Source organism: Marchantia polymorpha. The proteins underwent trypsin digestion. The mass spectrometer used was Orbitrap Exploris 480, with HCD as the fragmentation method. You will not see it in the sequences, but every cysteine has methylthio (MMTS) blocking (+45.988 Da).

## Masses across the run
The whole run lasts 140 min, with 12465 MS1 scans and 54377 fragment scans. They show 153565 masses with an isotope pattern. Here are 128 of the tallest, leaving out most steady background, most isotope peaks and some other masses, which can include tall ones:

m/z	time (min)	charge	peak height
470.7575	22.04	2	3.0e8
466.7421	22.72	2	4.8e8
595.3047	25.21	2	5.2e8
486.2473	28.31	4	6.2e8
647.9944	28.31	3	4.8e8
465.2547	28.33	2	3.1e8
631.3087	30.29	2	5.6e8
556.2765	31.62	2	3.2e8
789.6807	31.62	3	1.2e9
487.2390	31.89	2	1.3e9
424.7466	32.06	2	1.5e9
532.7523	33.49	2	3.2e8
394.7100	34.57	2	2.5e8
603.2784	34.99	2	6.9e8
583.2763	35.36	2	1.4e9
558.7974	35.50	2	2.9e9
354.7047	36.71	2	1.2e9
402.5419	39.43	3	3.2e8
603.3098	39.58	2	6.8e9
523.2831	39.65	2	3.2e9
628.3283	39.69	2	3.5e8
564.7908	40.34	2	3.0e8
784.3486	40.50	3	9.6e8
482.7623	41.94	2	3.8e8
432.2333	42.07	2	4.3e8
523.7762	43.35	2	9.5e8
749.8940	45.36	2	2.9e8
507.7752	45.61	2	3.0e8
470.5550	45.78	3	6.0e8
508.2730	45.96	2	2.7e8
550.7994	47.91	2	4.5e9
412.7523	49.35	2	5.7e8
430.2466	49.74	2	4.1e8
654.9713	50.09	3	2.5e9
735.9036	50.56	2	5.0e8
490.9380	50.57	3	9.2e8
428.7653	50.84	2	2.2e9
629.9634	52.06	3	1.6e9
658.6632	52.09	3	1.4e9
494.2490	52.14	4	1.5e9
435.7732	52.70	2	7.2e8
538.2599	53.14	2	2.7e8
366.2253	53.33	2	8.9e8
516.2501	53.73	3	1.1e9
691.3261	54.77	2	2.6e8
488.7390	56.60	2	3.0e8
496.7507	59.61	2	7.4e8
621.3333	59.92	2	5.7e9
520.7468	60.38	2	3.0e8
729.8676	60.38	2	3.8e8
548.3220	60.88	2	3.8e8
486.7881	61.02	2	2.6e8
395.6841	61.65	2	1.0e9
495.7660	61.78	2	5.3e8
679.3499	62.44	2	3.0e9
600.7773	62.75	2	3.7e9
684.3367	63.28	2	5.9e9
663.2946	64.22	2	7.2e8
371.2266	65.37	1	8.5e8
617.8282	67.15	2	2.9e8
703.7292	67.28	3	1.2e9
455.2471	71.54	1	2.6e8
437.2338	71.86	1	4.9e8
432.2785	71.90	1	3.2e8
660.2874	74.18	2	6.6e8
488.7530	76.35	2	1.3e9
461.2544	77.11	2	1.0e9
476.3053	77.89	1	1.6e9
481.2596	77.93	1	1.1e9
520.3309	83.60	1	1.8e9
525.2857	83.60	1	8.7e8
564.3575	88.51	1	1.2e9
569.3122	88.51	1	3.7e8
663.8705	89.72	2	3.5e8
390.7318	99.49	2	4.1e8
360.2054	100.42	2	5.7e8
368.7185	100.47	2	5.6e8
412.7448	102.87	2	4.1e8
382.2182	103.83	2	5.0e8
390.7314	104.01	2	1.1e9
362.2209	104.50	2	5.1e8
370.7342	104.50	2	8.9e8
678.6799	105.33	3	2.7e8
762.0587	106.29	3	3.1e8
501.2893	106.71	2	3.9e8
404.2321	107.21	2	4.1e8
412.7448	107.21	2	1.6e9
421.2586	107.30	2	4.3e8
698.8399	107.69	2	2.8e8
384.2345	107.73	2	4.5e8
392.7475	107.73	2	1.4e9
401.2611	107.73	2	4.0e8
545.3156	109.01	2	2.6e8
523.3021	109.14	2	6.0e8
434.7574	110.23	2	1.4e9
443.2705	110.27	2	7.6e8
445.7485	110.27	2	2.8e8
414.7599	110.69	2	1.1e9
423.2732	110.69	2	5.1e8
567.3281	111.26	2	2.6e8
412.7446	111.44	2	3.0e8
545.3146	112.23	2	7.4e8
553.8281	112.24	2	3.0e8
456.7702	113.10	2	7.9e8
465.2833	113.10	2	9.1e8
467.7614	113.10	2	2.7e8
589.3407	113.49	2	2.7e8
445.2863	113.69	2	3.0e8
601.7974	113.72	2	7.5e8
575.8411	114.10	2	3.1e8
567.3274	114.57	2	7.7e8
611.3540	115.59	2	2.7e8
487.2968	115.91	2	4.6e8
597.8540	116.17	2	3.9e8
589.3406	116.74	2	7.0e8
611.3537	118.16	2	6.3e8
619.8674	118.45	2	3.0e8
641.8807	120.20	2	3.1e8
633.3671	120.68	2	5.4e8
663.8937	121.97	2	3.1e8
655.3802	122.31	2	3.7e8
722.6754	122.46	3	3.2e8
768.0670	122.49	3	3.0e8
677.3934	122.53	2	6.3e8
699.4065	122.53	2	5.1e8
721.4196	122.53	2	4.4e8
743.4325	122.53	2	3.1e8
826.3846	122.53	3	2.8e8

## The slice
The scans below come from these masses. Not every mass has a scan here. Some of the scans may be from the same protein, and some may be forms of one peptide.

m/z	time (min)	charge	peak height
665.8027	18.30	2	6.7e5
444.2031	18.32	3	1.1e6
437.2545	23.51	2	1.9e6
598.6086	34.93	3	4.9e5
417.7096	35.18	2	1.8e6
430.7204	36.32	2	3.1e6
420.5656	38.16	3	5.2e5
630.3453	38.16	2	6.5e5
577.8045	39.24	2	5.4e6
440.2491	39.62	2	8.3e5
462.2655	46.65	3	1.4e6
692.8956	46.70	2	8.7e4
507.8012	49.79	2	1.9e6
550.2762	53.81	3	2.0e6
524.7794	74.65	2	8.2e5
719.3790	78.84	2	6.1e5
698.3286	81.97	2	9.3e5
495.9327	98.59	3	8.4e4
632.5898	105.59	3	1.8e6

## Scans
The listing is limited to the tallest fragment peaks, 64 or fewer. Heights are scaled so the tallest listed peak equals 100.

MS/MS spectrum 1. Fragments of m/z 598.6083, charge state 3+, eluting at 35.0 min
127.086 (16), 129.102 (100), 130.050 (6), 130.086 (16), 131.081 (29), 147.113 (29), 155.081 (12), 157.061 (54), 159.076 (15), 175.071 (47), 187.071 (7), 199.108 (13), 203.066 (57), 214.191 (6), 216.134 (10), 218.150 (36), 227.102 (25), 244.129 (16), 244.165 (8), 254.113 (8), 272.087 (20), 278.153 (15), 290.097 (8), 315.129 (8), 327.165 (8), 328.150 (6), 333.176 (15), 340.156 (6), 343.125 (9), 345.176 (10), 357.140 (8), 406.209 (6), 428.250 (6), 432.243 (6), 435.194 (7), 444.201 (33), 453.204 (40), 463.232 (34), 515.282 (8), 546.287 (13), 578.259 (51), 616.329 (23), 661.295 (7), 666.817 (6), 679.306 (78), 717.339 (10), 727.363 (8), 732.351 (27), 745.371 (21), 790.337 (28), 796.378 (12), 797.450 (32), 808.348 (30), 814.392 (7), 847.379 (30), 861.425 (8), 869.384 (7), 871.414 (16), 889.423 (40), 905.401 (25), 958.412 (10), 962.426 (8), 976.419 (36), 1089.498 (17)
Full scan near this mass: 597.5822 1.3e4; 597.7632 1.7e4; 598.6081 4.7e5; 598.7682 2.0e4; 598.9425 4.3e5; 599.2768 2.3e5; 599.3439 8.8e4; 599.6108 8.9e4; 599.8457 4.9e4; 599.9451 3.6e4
First choice: KLGESTESGPETN(deam)GGAMK - very high, 99%
Fragment annotation:
147.113: y1
278.153: y2
406.209: y4
463.232: y5
578.259: y6
679.306: y7
340.156: y7++
808.348: y8
905.401: y9
453.204: y9++
962.426: y10
428.250: b4
515.282: b5
616.329: b6
745.371: b7
889.423: b9
129.102: y1-H2O
130.086: y1-NH3
661.295: y7-H2O
790.337: y8-H2O
444.201: y9-H2O++
727.363: b7-H2O
814.392: b8-H2O
871.414: b9-H2O
214.191: a2
861.425: a9
127.086: GP-CO internal
155.081: GP internal
159.076: GE-CO internal
187.071: GE internal
199.108: PE-CO internal
227.102: PE internal
328.150: PET internal

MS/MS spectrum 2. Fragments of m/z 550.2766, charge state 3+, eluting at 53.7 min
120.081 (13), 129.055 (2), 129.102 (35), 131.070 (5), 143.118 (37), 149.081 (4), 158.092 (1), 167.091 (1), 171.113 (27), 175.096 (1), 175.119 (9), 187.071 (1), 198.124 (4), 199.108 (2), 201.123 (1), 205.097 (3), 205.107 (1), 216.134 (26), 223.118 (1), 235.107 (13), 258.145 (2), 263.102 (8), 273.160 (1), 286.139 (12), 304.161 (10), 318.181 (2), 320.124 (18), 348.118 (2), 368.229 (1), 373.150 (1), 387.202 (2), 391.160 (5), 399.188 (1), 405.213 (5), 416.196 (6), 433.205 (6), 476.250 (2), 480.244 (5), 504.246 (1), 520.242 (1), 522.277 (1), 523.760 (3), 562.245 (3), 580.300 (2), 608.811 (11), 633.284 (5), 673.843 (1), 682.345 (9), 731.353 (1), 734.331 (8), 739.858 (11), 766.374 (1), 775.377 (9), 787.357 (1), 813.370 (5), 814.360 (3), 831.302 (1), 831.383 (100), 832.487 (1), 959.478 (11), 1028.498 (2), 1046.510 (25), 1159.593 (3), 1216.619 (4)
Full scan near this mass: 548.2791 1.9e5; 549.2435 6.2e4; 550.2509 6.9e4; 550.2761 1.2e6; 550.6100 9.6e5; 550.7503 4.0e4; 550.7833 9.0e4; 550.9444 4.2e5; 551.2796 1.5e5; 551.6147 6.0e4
First choice: VADFGLSKPTAEEER - very high, 99%
Fragment annotation:
175.119: y1
304.161: y2
562.245: y4
633.284: y5
734.331: y6
831.383: y7
416.196: y7++
959.478: y8
480.244: y8++
1046.510: y9
523.760: y9++
1159.593: y10
580.300: y10++
682.345: y12++
739.858: y13++
775.377: y14++
171.113: b2
286.139: b3
433.205: b4
1216.619: b12
608.811: b12++
158.092: y1-NH3
813.370: y7-H2O
814.360: y7-NH3
1028.498: y9-H2O
766.374: y14-H2O++
143.118: a2
258.145: a3
405.213: a4
187.071: AD internal
198.124: SK-H2O internal
199.108: PT internal
201.123: LS internal
205.097: FG internal
216.134: SK internal
235.107: DF-CO internal
263.102: DF internal
318.181: FGL internal
320.124: DFG internal
391.160: ADFG internal
399.188: PTAE internal
120.081: imm F

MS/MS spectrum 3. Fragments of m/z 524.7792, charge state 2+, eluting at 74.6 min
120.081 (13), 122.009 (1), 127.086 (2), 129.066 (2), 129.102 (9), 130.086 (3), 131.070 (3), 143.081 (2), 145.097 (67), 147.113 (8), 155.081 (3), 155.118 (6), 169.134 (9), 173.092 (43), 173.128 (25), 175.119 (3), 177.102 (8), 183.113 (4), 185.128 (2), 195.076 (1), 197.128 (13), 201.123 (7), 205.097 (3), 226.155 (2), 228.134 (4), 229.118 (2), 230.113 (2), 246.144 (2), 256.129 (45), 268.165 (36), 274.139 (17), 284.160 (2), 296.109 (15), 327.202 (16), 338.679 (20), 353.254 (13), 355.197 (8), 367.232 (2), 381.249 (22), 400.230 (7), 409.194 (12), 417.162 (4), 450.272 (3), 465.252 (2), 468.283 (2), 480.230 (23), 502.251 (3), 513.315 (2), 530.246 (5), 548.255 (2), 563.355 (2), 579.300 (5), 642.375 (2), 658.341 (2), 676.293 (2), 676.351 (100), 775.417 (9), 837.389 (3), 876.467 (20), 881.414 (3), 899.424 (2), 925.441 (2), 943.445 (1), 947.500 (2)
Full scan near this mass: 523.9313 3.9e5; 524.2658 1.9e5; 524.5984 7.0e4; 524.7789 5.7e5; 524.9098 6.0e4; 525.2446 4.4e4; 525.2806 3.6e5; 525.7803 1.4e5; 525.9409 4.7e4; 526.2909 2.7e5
First choice: TATVPVALCK - very high, 99%
Fragment annotation:
147.113: y1
296.109: y2
409.194: y3
480.230: y4
579.300: y5
676.351: y6
338.679: y6++
775.417: y7
876.467: y8
947.500: y9
173.092: b2
274.139: b3
129.102: y1-H2O
130.086: y1-NH3
465.252: y9-H2O++
155.081: b2-H2O
256.129: b3-H2O
355.197: b4-H2O
145.097: a2
246.144: a3
169.134: VP-CO internal
173.128: TV-CO internal
183.113: TV-H2O internal
185.128: AL internal
197.128: VP internal
201.123: TV internal
268.165: PVA internal
367.232: VPVA internal
381.249: PVAL internal
530.246: PVALC internal

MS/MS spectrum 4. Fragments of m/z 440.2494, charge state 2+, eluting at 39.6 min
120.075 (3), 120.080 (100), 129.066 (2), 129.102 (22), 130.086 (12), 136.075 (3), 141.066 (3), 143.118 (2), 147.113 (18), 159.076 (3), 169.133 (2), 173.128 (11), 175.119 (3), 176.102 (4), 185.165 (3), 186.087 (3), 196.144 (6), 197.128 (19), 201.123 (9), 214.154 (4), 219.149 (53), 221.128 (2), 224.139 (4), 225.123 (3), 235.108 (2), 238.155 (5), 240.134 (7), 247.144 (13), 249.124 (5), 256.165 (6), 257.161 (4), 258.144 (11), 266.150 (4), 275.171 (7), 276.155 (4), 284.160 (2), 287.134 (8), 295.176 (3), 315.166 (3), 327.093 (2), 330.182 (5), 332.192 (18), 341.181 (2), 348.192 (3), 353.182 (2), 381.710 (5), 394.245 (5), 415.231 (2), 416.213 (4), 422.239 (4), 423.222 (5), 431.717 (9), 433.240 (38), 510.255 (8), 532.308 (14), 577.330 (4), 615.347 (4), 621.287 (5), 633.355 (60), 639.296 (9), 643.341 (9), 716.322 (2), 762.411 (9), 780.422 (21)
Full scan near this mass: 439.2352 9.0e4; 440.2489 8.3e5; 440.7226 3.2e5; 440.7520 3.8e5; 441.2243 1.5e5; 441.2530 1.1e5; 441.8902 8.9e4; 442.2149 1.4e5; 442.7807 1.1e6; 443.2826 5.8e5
First choice: VFTVTGQK - very high, 99%
Fragment annotation:
147.113: y1
275.171: y2
332.192: y3
433.240: y4
532.308: y5
633.355: y6
780.422: y7
247.144: b2
348.192: b3
129.102: y1-H2O
130.086: y1-NH3
257.161: y2-H2O
258.144: y2-NH3
315.166: y3-NH3
415.231: y4-H2O
416.213: y4-NH3
615.347: y6-H2O
762.411: y7-H2O
381.710: y7-H2O++
330.182: b3-H2O
219.149: a2
141.066: TG-H2O internal
159.076: TG internal
173.128: TV-CO internal
186.087: GQ internal
201.123: TV internal
221.128: FT-CO internal
249.124: FT internal
287.134: TGQ internal
120.080: imm F

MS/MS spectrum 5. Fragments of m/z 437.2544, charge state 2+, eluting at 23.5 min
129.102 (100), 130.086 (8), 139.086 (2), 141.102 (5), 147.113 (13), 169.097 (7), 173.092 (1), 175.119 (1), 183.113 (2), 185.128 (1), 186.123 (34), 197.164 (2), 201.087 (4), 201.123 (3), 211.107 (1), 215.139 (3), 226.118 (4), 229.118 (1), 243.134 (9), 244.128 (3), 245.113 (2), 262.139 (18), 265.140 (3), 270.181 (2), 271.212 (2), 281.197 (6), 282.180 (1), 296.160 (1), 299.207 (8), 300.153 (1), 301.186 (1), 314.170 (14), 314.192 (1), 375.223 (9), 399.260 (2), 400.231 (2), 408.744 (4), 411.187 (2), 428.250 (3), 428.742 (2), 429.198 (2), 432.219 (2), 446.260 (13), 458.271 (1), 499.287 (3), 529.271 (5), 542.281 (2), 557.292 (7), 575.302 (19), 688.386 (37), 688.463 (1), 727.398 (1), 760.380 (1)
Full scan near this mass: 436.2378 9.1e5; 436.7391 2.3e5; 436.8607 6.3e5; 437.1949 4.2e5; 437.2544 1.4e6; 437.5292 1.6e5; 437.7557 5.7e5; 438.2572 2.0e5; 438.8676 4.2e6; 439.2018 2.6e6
First choice: GKIEALDK - very high, 99%
Fragment annotation:
147.113: y1
262.139: y2
375.223: y3
446.260: y4
575.302: y5
688.386: y6
408.744: y7++
186.123: b2
299.207: b3
428.250: b4
499.287: b5
727.398: b7
129.102: y1-H2O
130.086: y1-NH3
244.128: y2-H2O
245.113: y2-NH3
557.292: y5-H2O
400.231: y7-NH3++
169.097: b2-NH3
281.197: b3-H2O
282.180: b3-NH3
271.212: a3
428.742: p-NH3++
173.092: EA-CO internal
185.128: AL internal
201.087: EA internal
201.123: LD-CO internal
215.139: IE-CO internal
229.118: LD internal
243.134: IE internal
296.160: IEA-H2O internal
300.153: ALD internal
314.170: IEA internal
429.198: EALD internal

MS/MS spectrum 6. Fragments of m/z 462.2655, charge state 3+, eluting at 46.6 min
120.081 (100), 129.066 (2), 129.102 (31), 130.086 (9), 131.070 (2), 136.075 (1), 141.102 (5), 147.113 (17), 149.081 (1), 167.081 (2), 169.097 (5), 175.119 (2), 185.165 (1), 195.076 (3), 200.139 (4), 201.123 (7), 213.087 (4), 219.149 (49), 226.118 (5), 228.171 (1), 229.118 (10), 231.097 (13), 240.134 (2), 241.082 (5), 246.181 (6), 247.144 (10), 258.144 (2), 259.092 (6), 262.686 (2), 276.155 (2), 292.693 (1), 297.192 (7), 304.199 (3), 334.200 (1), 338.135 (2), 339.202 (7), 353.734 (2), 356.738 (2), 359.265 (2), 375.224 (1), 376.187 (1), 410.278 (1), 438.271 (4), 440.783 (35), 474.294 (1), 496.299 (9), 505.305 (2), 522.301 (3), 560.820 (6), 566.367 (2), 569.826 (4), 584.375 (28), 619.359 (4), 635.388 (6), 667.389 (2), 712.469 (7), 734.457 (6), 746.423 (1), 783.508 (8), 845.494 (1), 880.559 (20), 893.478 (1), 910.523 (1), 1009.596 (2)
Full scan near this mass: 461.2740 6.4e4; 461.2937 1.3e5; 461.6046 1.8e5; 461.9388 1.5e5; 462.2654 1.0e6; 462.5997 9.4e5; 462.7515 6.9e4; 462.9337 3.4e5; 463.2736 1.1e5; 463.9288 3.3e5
First choice: FVEEPAKPQIVK - very high, 99%
Fragment annotation:
147.113: y1
246.181: y2
359.265: y3
584.375: y5
292.693: y5++
712.469: y6
356.738: y6++
783.508: y7
880.559: y8
440.783: y8++
1009.596: y9
505.305: y9++
569.826: y10++
619.359: y11++
247.144: b2
376.187: b3
129.102: y1-H2O
130.086: y1-NH3
228.171: y2-H2O
496.299: y9-H2O++
560.820: y10-H2O++
219.149: a2
141.102: PA-CO internal
169.097: PA internal
200.139: AK internal
201.123: VE-CO internal
226.118: PQ internal
229.118: VE internal
231.097: EE-CO internal
241.082: EE-H2O internal
259.092: EE internal
297.192: PAK internal
339.202: PQI internal
438.271: PQIV internal
522.301: PAKPQ internal
635.388: PAKPQI internal
120.081: imm F

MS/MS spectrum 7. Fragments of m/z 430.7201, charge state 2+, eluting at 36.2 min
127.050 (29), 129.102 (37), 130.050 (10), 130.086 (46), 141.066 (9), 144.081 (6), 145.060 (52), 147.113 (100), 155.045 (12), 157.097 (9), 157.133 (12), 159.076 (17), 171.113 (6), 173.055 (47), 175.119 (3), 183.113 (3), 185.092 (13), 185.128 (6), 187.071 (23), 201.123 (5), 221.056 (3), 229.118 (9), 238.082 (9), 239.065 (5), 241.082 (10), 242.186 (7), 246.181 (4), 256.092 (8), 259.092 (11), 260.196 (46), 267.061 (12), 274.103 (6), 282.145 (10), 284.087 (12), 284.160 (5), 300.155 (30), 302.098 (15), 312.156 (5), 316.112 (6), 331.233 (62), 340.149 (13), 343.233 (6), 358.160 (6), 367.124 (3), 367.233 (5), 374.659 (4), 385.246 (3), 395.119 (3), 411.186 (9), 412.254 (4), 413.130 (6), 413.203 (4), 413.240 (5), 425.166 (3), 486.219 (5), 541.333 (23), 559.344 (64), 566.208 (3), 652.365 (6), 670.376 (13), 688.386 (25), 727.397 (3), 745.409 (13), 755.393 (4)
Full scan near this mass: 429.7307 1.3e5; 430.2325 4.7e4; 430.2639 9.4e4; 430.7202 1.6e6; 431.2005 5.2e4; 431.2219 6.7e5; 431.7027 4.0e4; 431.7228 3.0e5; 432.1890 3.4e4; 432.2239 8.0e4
First choice: DGEEVAIK - very high, 99%
Fragment annotation:
147.113: y1
260.196: y2
331.233: y3
559.344: y5
688.386: y6
745.409: y7
173.055: b2
302.098: b3
129.102: y1-H2O
130.086: y1-NH3
242.186: y2-H2O
541.333: y5-H2O
670.376: y6-H2O
727.397: y7-H2O
155.045: b2-H2O
284.087: b3-H2O
413.130: b4-H2O
145.060: a2
274.103: a3
157.133: AI-CO internal
159.076: GE-CO internal
171.113: VA internal
185.128: AI internal
187.071: GE internal
201.123: EV-CO internal
229.118: EV internal
241.082: EE-H2O internal
259.092: EE internal
282.145: EVA-H2O internal
300.155: EVA internal
316.112: GEE internal
340.149: EEV-H2O internal
358.160: EEV internal
413.240: EVAI internal

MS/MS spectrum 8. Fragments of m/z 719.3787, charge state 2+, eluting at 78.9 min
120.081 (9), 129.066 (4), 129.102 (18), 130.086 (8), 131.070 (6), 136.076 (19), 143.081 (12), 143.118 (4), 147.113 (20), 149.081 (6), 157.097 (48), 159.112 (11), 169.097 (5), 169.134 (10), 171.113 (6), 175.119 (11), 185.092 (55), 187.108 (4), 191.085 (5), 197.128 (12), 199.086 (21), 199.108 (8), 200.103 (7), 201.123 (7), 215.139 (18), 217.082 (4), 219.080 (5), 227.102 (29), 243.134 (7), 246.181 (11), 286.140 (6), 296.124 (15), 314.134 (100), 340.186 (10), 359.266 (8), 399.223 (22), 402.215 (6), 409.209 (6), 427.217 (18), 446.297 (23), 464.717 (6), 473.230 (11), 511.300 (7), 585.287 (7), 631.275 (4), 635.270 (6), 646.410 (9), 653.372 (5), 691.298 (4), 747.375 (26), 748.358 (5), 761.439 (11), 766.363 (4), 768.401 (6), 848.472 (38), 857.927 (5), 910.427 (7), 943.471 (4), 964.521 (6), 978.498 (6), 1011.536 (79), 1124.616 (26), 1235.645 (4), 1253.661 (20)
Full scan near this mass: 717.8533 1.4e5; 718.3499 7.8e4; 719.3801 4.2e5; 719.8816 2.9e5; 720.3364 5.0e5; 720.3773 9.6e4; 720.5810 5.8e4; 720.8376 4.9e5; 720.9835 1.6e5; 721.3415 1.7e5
First choice: SPEIYSDTVSLVK - very high, 99%
Fragment annotation:
147.113: y1
246.181: y2
359.266: y3
446.297: y4
646.410: y6
761.439: y7
848.472: y8
1011.536: y9
1124.616: y10
1253.661: y11
185.092: b2
314.134: b3
427.217: b4
129.102: y1-H2O
130.086: y1-NH3
1235.645: y11-H2O
296.124: b3-H2O
409.209: b4-H2O
157.097: a2
286.140: a3
399.223: a4
159.112: VS-CO internal
169.097: VS-H2O internal
187.108: VS internal
199.108: PE-CO internal
201.123: TV internal
215.139: EI-CO internal
217.082: DT internal
227.102: PE internal
243.134: EI internal
340.186: PEI internal
136.076: imm Y

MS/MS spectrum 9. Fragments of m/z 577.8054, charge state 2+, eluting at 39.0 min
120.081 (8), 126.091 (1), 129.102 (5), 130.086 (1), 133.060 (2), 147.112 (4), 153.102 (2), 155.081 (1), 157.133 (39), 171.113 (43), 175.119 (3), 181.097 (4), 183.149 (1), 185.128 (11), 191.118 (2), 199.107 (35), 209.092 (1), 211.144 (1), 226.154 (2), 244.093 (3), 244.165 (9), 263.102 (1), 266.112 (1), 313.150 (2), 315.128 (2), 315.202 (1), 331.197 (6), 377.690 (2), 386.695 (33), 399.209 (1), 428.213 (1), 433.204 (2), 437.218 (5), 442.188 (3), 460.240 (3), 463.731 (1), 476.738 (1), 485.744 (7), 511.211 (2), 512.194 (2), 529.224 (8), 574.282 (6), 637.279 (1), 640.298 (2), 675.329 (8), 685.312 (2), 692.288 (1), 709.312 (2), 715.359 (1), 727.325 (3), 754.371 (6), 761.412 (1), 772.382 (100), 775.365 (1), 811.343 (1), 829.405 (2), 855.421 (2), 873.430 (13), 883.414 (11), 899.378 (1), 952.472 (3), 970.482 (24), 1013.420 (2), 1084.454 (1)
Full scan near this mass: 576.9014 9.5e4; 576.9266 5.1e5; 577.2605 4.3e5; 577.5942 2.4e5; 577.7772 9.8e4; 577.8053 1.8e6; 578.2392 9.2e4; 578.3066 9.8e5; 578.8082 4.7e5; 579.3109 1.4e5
First choice: ALPTPTNESPK - very high, 99%
Fragment annotation:
147.112: y1
244.165: y2
331.197: y3
460.240: y4
574.282: y5
675.329: y6
772.382: y7
386.695: y7++
873.430: y8
437.218: y8++
970.482: y9
485.744: y9++
185.128: b2
129.102: y1-H2O
130.086: y1-NH3
226.154: y2-H2O
754.371: y7-H2O
377.690: y7-H2O++
855.421: y8-H2O
428.213: y8-H2O++
952.472: y9-H2O
476.738: y9-H2O++
157.133: a2
171.113: PT-CO internal
181.097: PT-H2O internal
183.149: LP-CO internal
199.107: PT internal
211.144: LP internal
244.093: NE internal
313.150: PTN internal
529.224: PTNES internal

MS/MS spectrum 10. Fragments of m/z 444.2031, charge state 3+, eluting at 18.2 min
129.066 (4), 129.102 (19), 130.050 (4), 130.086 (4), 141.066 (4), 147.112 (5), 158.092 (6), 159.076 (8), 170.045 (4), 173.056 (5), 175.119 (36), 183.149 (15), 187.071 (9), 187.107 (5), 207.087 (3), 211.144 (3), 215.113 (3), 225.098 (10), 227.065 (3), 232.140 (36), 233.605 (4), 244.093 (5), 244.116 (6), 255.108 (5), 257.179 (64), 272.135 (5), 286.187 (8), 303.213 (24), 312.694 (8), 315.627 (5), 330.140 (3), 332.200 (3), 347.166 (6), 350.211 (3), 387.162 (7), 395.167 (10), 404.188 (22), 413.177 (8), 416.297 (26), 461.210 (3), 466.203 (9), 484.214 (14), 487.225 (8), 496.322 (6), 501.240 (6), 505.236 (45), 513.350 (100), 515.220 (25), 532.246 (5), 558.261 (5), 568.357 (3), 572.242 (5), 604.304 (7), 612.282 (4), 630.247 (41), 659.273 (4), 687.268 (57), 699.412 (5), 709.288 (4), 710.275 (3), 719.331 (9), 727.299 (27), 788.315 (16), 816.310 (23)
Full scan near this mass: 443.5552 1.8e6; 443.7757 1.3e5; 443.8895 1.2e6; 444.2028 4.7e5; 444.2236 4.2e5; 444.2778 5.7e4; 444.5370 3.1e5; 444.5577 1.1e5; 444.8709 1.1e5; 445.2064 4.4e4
First choice: HSTSAQDVTGN(deam)GR - very high, 99%
Fragment annotation:
175.119: y1
232.140: y2
347.166: y3
404.188: y4
505.236: y5
604.304: y6
719.331: y7
225.098: b2
413.177: b4
484.214: b5
727.299: b7
158.092: y1-NH3
215.113: y2-NH3
330.140: y3-NH3
387.162: y4-NH3
487.225: y5-H2O
244.116: y5-H2O++
207.087: b2-H2O
395.167: b4-H2O
466.203: b5-H2O
233.605: b5-H2O++
709.288: b7-H2O
710.275: b7-NH3

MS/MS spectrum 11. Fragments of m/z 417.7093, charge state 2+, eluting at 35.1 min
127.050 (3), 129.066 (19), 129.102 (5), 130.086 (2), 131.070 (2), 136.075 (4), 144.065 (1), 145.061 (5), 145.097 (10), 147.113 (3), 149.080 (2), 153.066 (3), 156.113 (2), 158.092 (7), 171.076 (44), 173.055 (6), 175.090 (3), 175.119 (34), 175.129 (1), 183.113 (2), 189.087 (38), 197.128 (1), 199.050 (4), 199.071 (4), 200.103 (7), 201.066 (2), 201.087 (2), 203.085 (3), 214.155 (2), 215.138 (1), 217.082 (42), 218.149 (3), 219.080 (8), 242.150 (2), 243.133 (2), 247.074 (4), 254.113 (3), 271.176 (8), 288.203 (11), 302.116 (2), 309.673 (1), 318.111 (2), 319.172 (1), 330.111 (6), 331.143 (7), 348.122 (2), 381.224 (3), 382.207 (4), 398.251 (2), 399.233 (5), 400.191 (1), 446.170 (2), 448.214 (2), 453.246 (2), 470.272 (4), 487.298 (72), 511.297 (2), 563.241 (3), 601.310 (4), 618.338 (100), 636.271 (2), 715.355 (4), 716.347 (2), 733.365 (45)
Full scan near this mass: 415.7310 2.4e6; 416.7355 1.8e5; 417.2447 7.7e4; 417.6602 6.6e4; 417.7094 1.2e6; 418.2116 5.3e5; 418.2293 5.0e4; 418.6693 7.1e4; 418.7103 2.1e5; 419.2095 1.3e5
First choice: TDMAQIR - very high, 99%
Fragment annotation:
175.119: y1
288.203: y2
487.298: y4
618.338: y5
309.673: y5++
733.365: y6
217.082: b2
348.122: b3
158.092: y1-NH3
271.176: y2-NH3
398.251: y3-H2O
399.233: y3-NH3
470.272: y4-NH3
601.310: y5-NH3
715.355: y6-H2O
199.071: b2-H2O
330.111: b3-H2O
189.087: a2
175.090: MA-CO internal
200.103: AQ internal
203.085: MA internal
214.155: QI-CO internal
219.080: DM-CO internal
242.150: QI internal
247.074: DM internal
318.111: DMA internal
331.143: MAQ internal
446.170: DMAQ internal

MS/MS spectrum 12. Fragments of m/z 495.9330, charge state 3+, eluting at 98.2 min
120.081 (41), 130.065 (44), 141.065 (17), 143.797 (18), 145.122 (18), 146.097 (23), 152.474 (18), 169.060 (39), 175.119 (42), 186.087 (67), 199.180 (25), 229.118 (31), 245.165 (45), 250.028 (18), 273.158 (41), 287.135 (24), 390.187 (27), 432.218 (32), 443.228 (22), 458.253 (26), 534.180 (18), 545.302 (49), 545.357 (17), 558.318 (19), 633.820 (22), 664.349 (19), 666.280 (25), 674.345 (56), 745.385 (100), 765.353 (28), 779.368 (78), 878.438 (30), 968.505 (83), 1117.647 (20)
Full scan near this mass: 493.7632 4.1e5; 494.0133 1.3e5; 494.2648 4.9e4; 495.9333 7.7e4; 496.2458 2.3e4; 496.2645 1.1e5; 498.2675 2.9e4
First choice: GQILDTIAEIQER - very high, 99%
Fragment annotation:
175.119: y1
432.218: y3
545.302: y4
273.158: y4++
674.345: y5
745.385: y6
186.087: b2
287.135: y2-NH3
169.060: b2-NH3

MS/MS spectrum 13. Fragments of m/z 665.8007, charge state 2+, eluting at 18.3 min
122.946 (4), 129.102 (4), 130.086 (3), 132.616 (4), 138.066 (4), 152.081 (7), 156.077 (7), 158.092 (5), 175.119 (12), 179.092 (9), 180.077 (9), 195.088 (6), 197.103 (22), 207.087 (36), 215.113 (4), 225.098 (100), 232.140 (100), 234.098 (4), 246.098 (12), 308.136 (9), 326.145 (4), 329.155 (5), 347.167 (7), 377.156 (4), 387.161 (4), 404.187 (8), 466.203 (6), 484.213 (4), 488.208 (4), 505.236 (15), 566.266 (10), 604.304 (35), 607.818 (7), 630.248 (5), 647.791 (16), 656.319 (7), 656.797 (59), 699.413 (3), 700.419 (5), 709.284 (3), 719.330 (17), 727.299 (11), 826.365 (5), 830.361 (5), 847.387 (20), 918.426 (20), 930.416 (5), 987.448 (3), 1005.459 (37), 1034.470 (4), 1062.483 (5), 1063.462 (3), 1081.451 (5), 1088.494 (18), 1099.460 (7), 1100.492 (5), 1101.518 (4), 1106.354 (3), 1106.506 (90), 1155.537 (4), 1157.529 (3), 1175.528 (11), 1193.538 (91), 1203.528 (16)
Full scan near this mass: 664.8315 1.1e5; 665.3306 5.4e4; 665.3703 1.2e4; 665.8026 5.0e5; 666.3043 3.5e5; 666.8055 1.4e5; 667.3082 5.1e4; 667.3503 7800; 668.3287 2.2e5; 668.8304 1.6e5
Same neutral mass as scan 10, at another charge and at about the same time. The peaks in common include that scan's b7, y1, y2, y3, y4, y5, y6 and y7.
First choice: HSTSAQDVTGN(deam)GR - very high, 99%
Fragment annotation:
175.119: y1
232.140: y2
347.167: y3
404.187: y4
505.236: y5
604.304: y6
719.330: y7
847.387: y8
918.426: y9
1005.459: y10
1106.506: y11
1193.538: y12
225.098: b2
326.145: b3
484.213: b5
727.299: b7
826.365: b8
1099.460: b11
158.092: y1-NH3
215.113: y2-NH3
329.155: y3-H2O
387.161: y4-NH3
488.208: y5-NH3
830.361: y8-NH3
987.448: y10-H2O
1088.494: y11-H2O
1175.528: y12-H2O
207.087: b2-H2O
308.136: b3-H2O
466.203: b5-H2O
709.284: b7-H2O
1081.451: b11-H2O
197.103: a2
656.797: p-H2O++

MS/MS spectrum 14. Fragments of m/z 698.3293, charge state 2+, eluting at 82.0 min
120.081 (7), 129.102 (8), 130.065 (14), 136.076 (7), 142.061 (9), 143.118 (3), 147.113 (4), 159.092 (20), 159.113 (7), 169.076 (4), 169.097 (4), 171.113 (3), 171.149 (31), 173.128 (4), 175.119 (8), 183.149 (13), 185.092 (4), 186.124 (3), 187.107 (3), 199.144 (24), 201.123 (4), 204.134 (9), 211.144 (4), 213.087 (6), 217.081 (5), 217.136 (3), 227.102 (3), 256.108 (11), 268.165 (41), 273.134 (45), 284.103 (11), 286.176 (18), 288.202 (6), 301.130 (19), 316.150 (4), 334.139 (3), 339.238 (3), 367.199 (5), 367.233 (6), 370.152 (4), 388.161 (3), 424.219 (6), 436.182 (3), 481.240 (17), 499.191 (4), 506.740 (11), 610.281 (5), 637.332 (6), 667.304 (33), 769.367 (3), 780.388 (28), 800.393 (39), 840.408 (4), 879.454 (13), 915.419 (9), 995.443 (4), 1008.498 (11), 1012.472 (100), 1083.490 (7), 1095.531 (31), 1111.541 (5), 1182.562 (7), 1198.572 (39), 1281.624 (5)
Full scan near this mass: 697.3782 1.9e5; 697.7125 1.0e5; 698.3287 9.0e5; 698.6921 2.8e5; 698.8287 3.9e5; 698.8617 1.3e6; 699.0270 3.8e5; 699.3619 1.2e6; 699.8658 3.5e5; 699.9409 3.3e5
First choice: NWSEVLGEGGYGK - very high, 99%
Fragment annotation:
147.113: y1
204.134: y2
367.199: y3
424.219: y4
481.240: y5
610.281: y6
667.304: y7
780.388: y8
879.454: y9
1008.498: y10
1095.531: y11
301.130: b2
388.161: b3
915.419: b8
129.102: y1-H2O
186.124: y2-H2O
187.107: y2-NH3
284.103: b2-NH3
370.152: b3-H2O
499.191: b4-H2O
273.134: a2
316.150: SEV internal
136.076: imm Y
159.092: imm W
Likely interfering peptide: VVSVPDYGYELR/2 at m/z 698.86, with y1 175.119, b2 199.144, b3 286.176, y2 288.202, y5 637.332, y6 800.393, y8 1012.472, y9 1111.541, y10 1198.572

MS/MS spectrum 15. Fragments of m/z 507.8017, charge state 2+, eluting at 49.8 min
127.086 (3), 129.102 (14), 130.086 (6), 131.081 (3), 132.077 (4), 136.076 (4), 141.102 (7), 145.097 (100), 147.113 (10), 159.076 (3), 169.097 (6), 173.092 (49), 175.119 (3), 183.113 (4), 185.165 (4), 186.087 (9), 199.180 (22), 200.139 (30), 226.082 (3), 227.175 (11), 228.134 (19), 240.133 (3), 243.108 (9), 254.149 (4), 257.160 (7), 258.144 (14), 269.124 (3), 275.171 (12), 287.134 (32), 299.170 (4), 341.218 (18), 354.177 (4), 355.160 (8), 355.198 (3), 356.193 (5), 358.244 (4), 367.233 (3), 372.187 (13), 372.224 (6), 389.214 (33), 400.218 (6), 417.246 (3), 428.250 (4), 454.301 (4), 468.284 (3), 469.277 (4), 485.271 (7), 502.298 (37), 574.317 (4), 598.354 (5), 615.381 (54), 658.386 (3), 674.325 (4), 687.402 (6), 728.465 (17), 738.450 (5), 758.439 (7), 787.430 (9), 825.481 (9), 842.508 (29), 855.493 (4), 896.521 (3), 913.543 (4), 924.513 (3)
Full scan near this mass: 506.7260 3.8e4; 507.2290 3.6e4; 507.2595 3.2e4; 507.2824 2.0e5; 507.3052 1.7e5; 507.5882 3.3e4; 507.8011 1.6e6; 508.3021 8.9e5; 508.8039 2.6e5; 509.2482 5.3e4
First choice: TANILLNQK - very high, 99%
Fragment annotation:
147.113: y1
275.171: y2
389.214: y3
502.298: y4
615.381: y5
728.465: y6
842.508: y7
913.543: y8
173.092: b2
287.134: b3
400.218: b4
129.102: y1-H2O
130.086: y1-NH3
257.160: y2-H2O
258.144: y2-NH3
372.187: y3-NH3
485.271: y4-NH3
598.354: y5-NH3
825.481: y7-NH3
896.521: y8-NH3
269.124: b3-H2O
145.097: a2
372.224: a4
186.087: AN internal
199.180: IL-CO internal
200.139: NI-CO internal
227.175: IL internal
228.134: NI internal
243.108: NQ internal
299.170: ANI internal
341.218: NIL internal
356.193: LNQ internal
454.301: NILL internal
469.277: LLNQ internal

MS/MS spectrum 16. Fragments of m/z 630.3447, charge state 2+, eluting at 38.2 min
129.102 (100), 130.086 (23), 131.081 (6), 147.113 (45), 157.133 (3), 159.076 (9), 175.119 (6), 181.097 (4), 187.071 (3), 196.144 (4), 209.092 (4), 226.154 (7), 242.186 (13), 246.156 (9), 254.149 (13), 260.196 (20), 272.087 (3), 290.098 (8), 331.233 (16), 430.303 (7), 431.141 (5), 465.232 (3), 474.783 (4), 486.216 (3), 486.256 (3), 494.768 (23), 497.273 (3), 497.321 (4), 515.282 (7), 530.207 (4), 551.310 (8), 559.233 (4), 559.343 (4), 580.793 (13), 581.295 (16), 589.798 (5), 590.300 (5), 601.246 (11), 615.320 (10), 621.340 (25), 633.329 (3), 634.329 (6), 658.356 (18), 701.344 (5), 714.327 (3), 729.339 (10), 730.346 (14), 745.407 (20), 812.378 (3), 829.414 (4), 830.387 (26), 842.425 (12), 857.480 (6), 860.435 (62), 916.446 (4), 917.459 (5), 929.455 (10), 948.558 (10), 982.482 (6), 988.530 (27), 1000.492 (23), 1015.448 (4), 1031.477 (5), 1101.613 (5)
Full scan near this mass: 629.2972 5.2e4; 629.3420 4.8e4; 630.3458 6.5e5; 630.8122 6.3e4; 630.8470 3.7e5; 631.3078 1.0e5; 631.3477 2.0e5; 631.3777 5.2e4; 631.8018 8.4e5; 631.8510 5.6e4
Relative to scan 7, this peptide measures about 399.25 Da heavier. The peaks in common include scan 7's y1, y2, y3, y5 and y7. Shifted by that mass: scan 7's b3 to 701.344 (b7 here).
First choice: GTLKDGEEVAIK - very high, 99%
Fragment annotation:
147.113: y1
260.196: y2
331.233: y3
430.303: y4
559.343: y5
745.407: y7
860.435: y8
988.530: y9
494.768: y9++
1101.613: y10
551.310: y10++
159.076: b2
515.282: b5
701.344: b7
830.387: b8
929.455: b9
465.232: b9++
1000.492: b10
129.102: y1-H2O
130.086: y1-NH3
242.186: y2-H2O
842.425: y8-H2O
486.256: y9-NH3++
254.149: b3-H2O
497.273: b5-H2O
812.378: b8-H2O
982.482: b10-H2O
131.081: a2
621.340: p-H2O++
187.071: GE internal
431.141: DGEE internal

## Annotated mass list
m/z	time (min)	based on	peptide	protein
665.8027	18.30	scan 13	HSTSAQDVTGN(deam)GR	t-SNARE coiled-coil homology domain-containing protein (A0AAF6BZ30)
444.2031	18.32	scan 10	HSTSAQDVTGN(deam)GR	t-SNARE coiled-coil homology domain-containing protein (A0AAF6BZ30)
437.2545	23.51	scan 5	GKIEALDK	t-SNARE coiled-coil homology domain-containing protein (A0AAF6BZ30)
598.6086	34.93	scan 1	KLGESTESGPETN(deam)GGAMK	Uncharacterized protein (A0A176WCS6)
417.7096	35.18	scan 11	TDMAQIR	t-SNARE coiled-coil homology domain-containing protein (A0AAF6BZ30)
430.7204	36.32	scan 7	DGEEVAIK	Protein kinase domain-containing protein (A0AAF6BKD9)
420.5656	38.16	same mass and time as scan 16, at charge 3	GTLKDGEEVAIK	Protein kinase domain-containing protein (A0AAF6BKD9)
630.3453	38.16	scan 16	GTLKDGEEVAIK	Protein kinase domain-containing protein (A0AAF6BKD9)
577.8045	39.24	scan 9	ALPTPTNESPK	Large ribosomal subunit protein eL20 domain-containing protein (A0A176WAZ8)
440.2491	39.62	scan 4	VFTVTGQK	t-SNARE coiled-coil homology domain-containing protein (A0AAF6BZ30)
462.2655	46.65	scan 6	FVEEPAKPQIVK	Uncharacterized protein (A0A176WCS6)
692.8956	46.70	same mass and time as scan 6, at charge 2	FVEEPAKPQIVK	Uncharacterized protein (A0A176WCS6)
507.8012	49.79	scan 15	TANILLNQK	Protein kinase domain-containing protein (A0AAF6BKD9)
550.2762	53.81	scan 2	VADFGLSKPTAEEER	Protein kinase domain-containing protein (A0AAF6BKD9)
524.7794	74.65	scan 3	TATVPVALCK	Large ribosomal subunit protein eL20 domain-containing protein (A0A176WAZ8)
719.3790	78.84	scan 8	SPEIYSDTVSLVK	Protein kinase domain-containing protein (A0AAF6BKD9)
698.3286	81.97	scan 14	NWSEVLGEGGYGK	Protein kinase domain-containing protein (A0AAF6BKD9)
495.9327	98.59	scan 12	GQILDTIAEIQER	t-SNARE coiled-coil homology domain-containing protein (A0AAF6BZ30)
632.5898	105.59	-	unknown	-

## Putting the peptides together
- Scans 1 and 6: 2 peptides of Uncharacterized protein (AXG93_2018s1470, A0A176WCS6). These scans cover residues 508-537 of its 558 residues.
- Scans 2, 7, 8, 14, 15 and 16: 6 peptides of Protein kinase domain-containing protein (Mp_5g20400, A0AAF6BKD9). These scans cover residues 644-656, 660-671, 770-778, 783-797 and 934-946 of its 980 residues.
- Scans 3 and 9: 2 peptides of Large ribosomal subunit protein eL20 domain-containing protein (AXG93_773s1220, A0A176WAZ8). These scans cover residues 59-69 and 172-181 of its 222 residues.
- Scans 4, 5, 10, 11, 12 and 13: 5 peptides of t-SNARE coiled-coil homology domain-containing protein (Mp_7g13190, A0AAF6BZ30). These scans cover residues 11-23, 59-65, 110-117, 175-182 and 211-223 of its 317 residues.